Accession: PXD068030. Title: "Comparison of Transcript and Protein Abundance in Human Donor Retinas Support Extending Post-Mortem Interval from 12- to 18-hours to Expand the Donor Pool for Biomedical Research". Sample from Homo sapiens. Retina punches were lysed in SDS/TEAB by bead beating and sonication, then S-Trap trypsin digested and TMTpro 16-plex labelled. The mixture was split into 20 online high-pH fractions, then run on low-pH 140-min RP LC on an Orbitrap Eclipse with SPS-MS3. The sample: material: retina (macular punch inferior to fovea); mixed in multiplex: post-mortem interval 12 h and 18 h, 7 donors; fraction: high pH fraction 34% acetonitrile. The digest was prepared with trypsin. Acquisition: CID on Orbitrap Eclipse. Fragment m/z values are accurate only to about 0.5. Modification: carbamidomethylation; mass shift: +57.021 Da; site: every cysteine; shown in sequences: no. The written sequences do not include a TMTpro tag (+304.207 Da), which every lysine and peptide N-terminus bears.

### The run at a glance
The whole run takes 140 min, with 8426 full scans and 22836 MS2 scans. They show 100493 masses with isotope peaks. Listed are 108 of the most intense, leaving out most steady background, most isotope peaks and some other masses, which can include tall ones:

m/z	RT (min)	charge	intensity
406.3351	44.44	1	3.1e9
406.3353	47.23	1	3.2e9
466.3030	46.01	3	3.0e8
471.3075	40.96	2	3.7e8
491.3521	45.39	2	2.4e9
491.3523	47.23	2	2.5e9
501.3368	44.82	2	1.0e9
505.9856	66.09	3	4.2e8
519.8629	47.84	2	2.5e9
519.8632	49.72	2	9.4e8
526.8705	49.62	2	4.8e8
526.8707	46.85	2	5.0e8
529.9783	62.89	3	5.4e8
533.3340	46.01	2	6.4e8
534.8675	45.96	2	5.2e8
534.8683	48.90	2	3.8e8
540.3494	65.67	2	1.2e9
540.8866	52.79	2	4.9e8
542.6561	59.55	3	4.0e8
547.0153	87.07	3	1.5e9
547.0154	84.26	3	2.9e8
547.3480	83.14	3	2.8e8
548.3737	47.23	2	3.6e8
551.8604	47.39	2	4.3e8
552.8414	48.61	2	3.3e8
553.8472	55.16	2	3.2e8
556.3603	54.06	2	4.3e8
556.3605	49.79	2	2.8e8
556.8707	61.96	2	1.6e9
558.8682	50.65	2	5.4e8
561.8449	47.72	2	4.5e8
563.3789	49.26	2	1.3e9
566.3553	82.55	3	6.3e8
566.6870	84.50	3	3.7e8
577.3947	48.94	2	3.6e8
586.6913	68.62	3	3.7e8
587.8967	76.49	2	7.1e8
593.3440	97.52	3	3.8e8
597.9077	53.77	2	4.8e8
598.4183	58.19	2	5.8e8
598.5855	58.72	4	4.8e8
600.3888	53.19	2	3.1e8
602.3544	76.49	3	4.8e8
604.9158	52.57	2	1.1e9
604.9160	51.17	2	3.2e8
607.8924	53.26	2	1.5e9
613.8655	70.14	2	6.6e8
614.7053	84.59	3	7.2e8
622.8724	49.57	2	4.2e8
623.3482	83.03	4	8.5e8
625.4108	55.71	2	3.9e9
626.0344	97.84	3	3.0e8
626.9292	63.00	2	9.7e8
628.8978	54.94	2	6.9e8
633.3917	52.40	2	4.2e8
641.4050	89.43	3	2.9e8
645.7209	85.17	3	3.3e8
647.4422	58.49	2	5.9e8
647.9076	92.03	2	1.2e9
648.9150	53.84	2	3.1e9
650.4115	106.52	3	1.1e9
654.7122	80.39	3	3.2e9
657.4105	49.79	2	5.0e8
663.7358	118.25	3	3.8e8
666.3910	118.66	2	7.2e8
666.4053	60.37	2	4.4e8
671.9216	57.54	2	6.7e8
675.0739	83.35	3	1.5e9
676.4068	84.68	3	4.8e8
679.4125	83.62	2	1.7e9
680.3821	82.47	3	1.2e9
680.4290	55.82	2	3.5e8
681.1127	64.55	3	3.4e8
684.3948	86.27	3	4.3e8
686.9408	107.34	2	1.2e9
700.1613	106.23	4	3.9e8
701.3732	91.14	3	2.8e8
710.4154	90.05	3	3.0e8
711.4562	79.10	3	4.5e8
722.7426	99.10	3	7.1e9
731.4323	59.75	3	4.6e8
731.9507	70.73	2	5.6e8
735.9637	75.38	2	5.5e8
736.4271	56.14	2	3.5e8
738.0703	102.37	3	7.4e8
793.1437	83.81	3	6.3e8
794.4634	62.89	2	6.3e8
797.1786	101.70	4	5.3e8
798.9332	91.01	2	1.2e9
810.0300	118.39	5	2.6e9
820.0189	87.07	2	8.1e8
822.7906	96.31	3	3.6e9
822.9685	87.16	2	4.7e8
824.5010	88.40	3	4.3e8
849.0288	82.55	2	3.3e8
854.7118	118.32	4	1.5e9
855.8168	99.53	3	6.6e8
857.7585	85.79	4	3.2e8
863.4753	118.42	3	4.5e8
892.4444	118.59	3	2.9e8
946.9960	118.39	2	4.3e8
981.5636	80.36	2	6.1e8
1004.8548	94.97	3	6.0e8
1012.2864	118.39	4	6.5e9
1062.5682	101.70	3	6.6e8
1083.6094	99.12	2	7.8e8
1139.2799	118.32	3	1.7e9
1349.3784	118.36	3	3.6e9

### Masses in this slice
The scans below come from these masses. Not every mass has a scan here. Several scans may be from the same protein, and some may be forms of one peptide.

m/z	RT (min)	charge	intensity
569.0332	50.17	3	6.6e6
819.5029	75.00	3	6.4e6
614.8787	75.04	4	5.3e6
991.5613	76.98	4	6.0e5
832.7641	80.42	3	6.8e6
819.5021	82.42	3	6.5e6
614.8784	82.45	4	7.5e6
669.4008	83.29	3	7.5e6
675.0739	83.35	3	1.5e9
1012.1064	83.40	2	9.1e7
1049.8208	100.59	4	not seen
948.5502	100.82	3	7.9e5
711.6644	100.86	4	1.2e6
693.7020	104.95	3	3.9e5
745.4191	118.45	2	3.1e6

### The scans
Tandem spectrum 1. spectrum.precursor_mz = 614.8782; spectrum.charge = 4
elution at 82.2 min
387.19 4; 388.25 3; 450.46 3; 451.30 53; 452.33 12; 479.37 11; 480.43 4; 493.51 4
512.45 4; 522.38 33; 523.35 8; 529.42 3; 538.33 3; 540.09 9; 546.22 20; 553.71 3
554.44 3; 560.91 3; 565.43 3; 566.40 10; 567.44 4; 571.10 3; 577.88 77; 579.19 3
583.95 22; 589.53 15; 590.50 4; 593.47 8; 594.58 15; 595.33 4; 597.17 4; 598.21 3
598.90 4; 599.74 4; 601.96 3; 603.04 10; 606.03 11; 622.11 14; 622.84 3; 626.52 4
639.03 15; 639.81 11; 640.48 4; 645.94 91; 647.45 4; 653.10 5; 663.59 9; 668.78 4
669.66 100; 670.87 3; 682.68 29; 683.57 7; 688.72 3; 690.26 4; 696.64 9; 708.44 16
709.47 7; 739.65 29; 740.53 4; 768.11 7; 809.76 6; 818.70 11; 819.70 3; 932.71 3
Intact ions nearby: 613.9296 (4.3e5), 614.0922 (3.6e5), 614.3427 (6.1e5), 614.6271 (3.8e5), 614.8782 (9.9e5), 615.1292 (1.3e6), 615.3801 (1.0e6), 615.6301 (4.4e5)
Possible identities:
* KQSLGELIGTLN[+0.9840]AAK (0.95)
Peak assignments:
* 451.30 = y1 +K
* 522.38 = y2 +A
* 593.47 = y3 +A
* 708.44 = y4 +N[+0.9840]
* 696.64 = y11^2
* 739.65 = b8^2
* 818.70 = b10^2 +GT
* 594.58 = y9-18^2
* 452.33 = y1+i
* 523.35 = y2+i

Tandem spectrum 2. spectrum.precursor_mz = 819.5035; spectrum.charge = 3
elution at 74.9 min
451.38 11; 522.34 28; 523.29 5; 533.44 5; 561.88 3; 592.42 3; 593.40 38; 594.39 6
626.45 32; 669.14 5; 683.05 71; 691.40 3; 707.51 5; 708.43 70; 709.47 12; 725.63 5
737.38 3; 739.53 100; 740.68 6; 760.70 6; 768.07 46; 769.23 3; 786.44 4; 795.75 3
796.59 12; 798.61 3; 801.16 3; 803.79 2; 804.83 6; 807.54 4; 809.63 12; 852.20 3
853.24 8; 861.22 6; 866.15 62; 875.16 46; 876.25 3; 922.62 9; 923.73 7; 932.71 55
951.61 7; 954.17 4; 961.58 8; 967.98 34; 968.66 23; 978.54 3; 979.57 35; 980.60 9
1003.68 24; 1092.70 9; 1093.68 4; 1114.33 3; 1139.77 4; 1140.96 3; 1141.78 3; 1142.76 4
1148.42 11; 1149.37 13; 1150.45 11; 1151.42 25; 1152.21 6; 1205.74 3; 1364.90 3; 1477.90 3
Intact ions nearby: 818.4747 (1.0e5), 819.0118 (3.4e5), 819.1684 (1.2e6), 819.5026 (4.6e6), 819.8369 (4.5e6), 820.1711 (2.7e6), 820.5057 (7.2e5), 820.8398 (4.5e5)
The same neutral mass as scan 1, at another charge, but 7 min earlier. The peaks in common include that scan's b8^2, y1, y2, y3 and y4.
Possible identities:
* KQSLGELIGTLN[+0.9840]AAK (0.99)
Peak assignments:
* 451.38 = y1 +K
* 522.34 = y2 +A
* 593.40 = y3 +A
* 708.43 = y4 +N[+0.9840]
* 922.62 = y6 +TL
* 979.57 = y7 +G
* 1092.70 = y8 +I
* 1205.74 = y9 +L
* 796.59 = y13^2
* 737.38 = b1 +K
* 533.44 = b4^2 +QSL
* 561.88 = b5^2 +G
* 626.45 = b6^2 +E
* 1364.90 = b7 +L
* 683.05 = b7^2
* 1477.90 = b8 +I
* 739.53 = b8^2
* 768.07 = b9^2 +G
* 875.16 = b11^2 +TL
* 932.71 = b12^2 +N[+0.9840]
* 967.98 = b13^2 +A
* 1003.68 = b14^2 +A
* 691.40 = y4-17
* 961.58 = y7-18
* 809.63 = b10-18^2
* 866.15 = b11-18^2
* 523.29 = y2+i
* 709.47 = y4+i
* 980.60 = y7+i
* 1093.68 = y8+i

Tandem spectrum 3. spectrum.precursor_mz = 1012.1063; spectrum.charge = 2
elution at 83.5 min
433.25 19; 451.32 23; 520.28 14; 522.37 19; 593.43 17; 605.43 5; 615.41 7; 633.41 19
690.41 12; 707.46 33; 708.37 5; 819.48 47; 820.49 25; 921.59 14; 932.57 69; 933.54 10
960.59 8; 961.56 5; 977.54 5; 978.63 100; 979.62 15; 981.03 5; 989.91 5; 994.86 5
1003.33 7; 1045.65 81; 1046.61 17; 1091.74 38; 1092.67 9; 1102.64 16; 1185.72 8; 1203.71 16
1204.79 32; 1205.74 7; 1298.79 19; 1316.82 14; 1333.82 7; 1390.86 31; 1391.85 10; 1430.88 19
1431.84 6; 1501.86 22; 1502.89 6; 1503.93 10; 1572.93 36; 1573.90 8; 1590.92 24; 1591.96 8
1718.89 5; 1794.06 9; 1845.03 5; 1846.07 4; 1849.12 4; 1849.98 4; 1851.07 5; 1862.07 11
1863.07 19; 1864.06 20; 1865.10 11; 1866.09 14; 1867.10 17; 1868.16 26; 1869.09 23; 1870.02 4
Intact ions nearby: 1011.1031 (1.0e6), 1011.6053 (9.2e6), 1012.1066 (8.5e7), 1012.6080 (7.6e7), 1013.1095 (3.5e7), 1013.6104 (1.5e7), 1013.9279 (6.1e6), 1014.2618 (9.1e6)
Against scan 1, the neutral mass is about 433.29 Da lighter. Recurring here: scan 1's y1, y2 and y3.
Possible identities:
* QSLGELIGTLNAAK (0.99)
Peak assignments:
* 451.32 = y1 +K
* 522.37 = y2 +A
* 593.43 = y3 +A
* 707.46 = y4 +N
* 921.59 = y6 +TL
* 978.63 = y7 +G
* 1091.74 = y8 +I
* 1204.79 = y9 +L
* 1333.82 = y10 +E
* 1390.86 = y11 +G
* 1503.93 = y12 +L
* 1590.92 = y13 +S
* 433.25 = b1 +Q
* 520.28 = b2 +S
* 633.41 = b3 +L
* 690.41 = b4 +G
* 819.48 = b5 +E
* 932.57 = b6 +L
* 1045.65 = b7 +I
* 1102.64 = b8 +G
* 1203.71 = b9 +T
* 1316.82 = b10 +L
* 1430.88 = b11 +N
* 1501.86 = b12 +A
* 1572.93 = b13 +A
* 960.59 = y7-18
* 615.41 = b3-18
* 1185.72 = b9-18
* 1298.79 = b10-18
* 605.43 = a3
* 1003.33 = p-18^2
* 708.37 = y4+i
* 933.54 = b6+i
* 979.62 = y7+i
* 1046.61 = b7+i
* 1092.67 = y8+i
* 1205.74 = y9+i
* 1391.85 = y11+i
* 1431.84 = b11+i
* 1502.89 = b12+i
* 1591.96 = y13+i

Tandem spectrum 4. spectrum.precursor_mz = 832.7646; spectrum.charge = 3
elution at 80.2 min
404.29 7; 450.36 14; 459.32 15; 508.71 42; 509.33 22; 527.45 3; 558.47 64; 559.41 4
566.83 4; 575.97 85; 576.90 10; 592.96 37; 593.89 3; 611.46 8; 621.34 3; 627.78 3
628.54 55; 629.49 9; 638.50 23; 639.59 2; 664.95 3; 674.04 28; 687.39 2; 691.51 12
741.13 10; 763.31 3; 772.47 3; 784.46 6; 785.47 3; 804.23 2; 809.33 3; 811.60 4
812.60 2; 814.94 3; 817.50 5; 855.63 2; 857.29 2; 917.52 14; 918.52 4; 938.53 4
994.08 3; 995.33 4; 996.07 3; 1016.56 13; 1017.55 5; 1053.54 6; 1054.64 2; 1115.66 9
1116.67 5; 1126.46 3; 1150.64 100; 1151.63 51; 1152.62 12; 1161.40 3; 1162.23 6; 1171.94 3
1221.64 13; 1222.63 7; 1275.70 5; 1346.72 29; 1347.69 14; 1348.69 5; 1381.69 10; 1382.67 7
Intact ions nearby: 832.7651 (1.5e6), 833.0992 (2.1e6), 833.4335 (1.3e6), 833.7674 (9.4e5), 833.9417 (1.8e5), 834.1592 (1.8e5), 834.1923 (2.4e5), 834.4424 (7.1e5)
Possible identities:
* VPADTEVVCAPPTAYIDFAR (0.99)
Peak assignments:
* 621.34 = y5
* 784.46 = y6 +Y
* 1053.54 = y9 +PTA
* 1150.64 = y10 +P
* 575.97 = y10^2
* 1221.64 = y11 +A
* 611.46 = y11^2
* 1381.69 = y12 +C
* 691.51 = y12^2
* 741.13 = y13^2 +V
* 404.29 = b1 +V
* 687.39 = b4 +PAD
* 917.52 = b6 +TE
* 459.32 = b6^2
* 1016.56 = b7 +V
* 1115.66 = b8 +V
* 558.47 = b8^2
* 1275.70 = b9 +C
* 638.50 = b9^2
* 1346.72 = b10 +A
* 674.04 = b10^2
* 566.83 = y10-18^2
* 664.95 = b10-18^2
* 785.47 = y6+i
* 918.52 = b6+i
* 1017.55 = b7+i
* 1054.64 = y9+i
* 1116.67 = b8+i
* 1151.63 = y10+i
* 1222.63 = y11+i
* 1347.69 = b10+i
* 1382.67 = y12+i

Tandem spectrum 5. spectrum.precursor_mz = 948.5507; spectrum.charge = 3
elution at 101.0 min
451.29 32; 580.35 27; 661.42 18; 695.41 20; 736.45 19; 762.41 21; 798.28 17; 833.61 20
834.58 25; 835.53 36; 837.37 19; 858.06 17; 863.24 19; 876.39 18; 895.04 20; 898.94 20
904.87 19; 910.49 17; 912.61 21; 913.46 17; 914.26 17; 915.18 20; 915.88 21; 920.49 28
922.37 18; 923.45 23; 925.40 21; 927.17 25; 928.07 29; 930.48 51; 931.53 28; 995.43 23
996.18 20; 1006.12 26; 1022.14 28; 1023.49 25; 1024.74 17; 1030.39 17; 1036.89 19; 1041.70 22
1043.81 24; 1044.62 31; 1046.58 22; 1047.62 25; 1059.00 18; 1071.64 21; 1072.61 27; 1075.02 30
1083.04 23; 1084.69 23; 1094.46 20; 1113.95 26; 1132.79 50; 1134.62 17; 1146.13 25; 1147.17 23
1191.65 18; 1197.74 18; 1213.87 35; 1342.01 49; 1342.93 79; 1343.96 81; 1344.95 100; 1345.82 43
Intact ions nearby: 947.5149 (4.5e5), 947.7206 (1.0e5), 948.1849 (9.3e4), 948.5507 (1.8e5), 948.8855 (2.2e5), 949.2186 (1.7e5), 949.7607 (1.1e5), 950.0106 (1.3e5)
Possible identities:
* LTGWADVSGVLAELKDEK (0.99)
Peak assignments:
* 451.29 = y1 +K
* 580.35 = y2 +E
* 695.41 = y3 +D
* 898.94 = y11^2
* 1006.12 = y13^2 +DV
* 1041.70 = y14^2 +A
* 1213.87 = y17^2 +TGW
* 762.41 = b4
* 833.61 = b5 +A
* 1047.62 = b7 +DV
* 1191.65 = b9 +SG
* 1075.02 = b15^2
* 1132.79 = b16^2 +D
* 930.48 = b6-18
* 1134.62 = b8 or y15^2
* 931.53 = b6-18+i

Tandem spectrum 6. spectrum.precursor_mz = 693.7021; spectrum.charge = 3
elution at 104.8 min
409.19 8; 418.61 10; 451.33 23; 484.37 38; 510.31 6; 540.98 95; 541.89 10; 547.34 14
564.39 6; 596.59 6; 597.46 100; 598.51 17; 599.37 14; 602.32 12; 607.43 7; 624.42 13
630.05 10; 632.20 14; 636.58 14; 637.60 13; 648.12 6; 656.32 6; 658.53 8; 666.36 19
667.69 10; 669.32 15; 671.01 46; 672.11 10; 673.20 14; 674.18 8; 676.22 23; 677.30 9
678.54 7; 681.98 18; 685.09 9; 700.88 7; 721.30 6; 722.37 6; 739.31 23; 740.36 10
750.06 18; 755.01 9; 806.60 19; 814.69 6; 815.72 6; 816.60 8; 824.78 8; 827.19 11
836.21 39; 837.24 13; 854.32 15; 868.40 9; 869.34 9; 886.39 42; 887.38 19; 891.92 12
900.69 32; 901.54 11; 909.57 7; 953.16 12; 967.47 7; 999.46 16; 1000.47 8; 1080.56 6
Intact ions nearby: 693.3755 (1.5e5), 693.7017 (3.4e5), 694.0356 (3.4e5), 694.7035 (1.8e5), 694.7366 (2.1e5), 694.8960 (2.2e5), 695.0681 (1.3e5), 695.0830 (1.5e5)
Possible identities:
* TPGIYMLIFDNTFSR (0.99)
Peak assignments:
* 409.19 = y3 +FSR
* 510.31 = y4 +T
* 624.42 = y5 +N
* 739.31 = y6 +D
* 886.39 = y7 +F
* 999.46 = y8 +I
* 967.47 = b6
* 484.37 = b6^2
* 1080.56 = b7 +L
* 540.98 = b7^2
* 597.46 = b8^2 +I
* 671.01 = b9^2 +F
* 836.21 = b12^2 +DNT
* 909.57 = b13^2 +F
* 953.16 = b14^2 +S
* 721.30 = y6-18
* 868.40 = y7-18
* 900.69 = b13-18^2
* 740.36 = y6+i
* 887.38 = y7+i
* 1000.47 = y8+i

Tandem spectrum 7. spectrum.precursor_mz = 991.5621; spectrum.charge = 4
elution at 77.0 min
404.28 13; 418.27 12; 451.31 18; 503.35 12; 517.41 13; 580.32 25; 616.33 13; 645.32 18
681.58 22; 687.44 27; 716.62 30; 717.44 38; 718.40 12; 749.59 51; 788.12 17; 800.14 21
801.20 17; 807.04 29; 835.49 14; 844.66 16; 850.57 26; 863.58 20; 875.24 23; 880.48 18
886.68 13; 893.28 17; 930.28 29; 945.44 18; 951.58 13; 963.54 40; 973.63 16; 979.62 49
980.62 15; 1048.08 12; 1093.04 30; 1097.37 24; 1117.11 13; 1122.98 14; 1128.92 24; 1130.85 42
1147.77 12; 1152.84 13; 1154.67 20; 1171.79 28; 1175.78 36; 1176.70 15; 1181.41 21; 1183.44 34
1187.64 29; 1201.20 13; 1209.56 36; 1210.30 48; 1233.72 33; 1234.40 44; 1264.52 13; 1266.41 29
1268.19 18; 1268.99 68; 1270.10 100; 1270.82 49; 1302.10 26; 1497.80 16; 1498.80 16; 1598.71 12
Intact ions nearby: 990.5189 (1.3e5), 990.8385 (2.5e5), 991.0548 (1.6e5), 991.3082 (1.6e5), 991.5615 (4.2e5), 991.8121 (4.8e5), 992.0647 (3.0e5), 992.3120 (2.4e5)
Possible identities:
* VVLAYEPVWAIGTGKTATPQQAQEVHEK (0.99)
Peak assignments:
* 451.31 = y1 +K
* 580.32 = y2 +E
* 717.44 = y3 +H
* 945.44 = y5 +EV
* 1497.80 = y10
* 749.59 = y10^2
* 800.14 = y11^2 +T
* 835.49 = y12^2 +A
* 1130.85 = y15^2 +GKT
* 1181.41 = y16^2 +T
* 788.12 = y16^3
* 1209.56 = y17^2 +G
* 807.04 = y17^3
* 1266.41 = y18^2 +I
* 844.66 = y18^3
* 1302.10 = y19^2 +A
* 930.28 = y20^3 +W
* 963.54 = y21^3 +V
* 1154.67 = y26^3
* 1187.64 = y27^3 +V
* 404.28 = b1 +V
* 503.35 = b2 +V
* 616.33 = b3 +L
* 687.44 = b4 +A
* 850.57 = b5 +Y
* 979.62 = b6 +E
* 1175.78 = b8 +PV
* 681.58 = b9^2 +W
* 1097.37 = b15^2
* 1183.44 = b17^2 +TA
* 1233.72 = b18^2 +T
* 1128.92 = b26^3
* 951.58 = a6
* 1093.04 = y24^3 or y14-18^2
* 1147.77 = b16^2 or a8
* 718.40 = y3+i
* 980.62 = b6+i
* 1176.70 = b8+i
* 1498.80 = y10+i

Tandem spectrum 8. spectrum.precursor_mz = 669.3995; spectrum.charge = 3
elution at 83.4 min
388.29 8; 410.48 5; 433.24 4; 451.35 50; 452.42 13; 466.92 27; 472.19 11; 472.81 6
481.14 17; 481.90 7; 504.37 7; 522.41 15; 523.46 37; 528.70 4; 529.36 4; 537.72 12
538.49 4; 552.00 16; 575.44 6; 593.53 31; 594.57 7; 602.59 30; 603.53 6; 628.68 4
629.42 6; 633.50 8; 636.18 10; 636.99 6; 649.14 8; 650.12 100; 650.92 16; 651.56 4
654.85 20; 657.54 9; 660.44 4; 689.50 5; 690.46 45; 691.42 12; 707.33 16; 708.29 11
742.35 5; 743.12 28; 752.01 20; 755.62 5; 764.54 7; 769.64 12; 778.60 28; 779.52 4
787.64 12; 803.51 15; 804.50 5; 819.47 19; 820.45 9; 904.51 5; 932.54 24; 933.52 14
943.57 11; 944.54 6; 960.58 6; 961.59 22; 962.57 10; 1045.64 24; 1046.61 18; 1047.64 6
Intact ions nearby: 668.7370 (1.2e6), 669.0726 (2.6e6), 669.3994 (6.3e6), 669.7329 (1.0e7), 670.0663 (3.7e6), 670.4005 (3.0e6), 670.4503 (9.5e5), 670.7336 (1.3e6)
Possible identities: unknown

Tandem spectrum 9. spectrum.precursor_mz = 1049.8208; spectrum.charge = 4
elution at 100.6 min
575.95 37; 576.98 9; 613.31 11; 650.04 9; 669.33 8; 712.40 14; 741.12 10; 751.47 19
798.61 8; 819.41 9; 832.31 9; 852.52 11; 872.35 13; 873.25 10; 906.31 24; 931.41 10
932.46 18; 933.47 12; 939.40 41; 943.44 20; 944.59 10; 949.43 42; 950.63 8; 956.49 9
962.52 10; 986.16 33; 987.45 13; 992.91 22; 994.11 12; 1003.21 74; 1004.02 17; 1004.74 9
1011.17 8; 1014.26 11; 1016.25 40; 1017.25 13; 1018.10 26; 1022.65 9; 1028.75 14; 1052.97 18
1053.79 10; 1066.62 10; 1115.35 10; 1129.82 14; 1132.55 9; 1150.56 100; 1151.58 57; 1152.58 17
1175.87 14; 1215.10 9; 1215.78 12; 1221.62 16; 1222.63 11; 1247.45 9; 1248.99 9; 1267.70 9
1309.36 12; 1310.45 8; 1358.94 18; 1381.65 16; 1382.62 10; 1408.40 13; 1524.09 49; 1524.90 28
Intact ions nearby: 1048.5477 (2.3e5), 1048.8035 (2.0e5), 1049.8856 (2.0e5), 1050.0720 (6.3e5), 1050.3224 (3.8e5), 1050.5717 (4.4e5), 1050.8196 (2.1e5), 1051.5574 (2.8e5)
Against scan 4, the neutral mass is about 1699.98 Da heavier. The peaks in common include scan 4's y10, y10^2, y11 and y12. Shifted by that mass, divided by the ion's charge: scan 4's b6^2 to 1309.36 (b20^2 here), b8^2 to 1408.40 (b22^2 here), b10^2 to 1524.09 (b24^2 here).
Possible identities:
* QSLGELIGTLNAAKVPADTEVVCAPPTAYIDFAR (0.90)
Peak assignments:
* 956.49 = y8
* 1150.56 = y10 +PP
* 575.95 = y10^2
* 1221.62 = y11 +A
* 1381.65 = y12 +C
* 819.41 = b5
* 932.46 = b6 +L
* 1003.21 = b14^2
* 1309.36 = b20^2
* 1358.94 = b21^2 +V
* 1408.40 = b22^2 +V
* 1524.09 = b24^2 +CA
* 1132.55 = y10-18
* 933.47 = b6+i
* 1151.58 = y10+i
* 1222.63 = y11+i
* 1382.62 = y12+i

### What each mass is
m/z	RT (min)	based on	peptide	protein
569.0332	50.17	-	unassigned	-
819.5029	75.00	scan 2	KQSLGELIGTLN[+0.9840]AAK	TPI1
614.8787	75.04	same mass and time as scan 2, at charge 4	KQSLGELIGTLN[+0.9840]AAK	TPI1
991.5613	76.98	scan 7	VVLAYEPVWAIGTGKTATPQQAQEVHEK	TPI1
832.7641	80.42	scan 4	VPADTEVVCAPPTAYIDFAR	TPI1
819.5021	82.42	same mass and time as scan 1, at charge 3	KQSLGELIGTLN[+0.9840]AAK	TPI1
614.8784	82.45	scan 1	KQSLGELIGTLN[+0.9840]AAK	TPI1
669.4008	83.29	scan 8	unassigned	-
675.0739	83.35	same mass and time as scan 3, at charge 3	QSLGELIGTLNAAK	TPI1
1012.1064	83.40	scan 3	QSLGELIGTLNAAK	TPI1
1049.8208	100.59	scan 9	QSLGELIGTLNAAKVPADTEVVCAPPTAYIDFAR	TPI1
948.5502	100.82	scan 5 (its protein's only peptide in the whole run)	LTGWADVSGVLAELKDEK	SLC2A4 (rests on one peptide)
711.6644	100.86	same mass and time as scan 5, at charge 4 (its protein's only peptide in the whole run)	LTGWADVSGVLAELKDEK	SLC2A4 (rests on one peptide)
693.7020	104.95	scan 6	TPGIYMLIFDNTFSR	FYCO1
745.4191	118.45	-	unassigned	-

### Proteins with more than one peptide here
- Scans 1, 2, 3, 4, 7 and 9: 5 peptides of Triosephosphate isomerase (TPI1, P60174). These scans cover residues 19-53 and 161-188 of its 249 residues.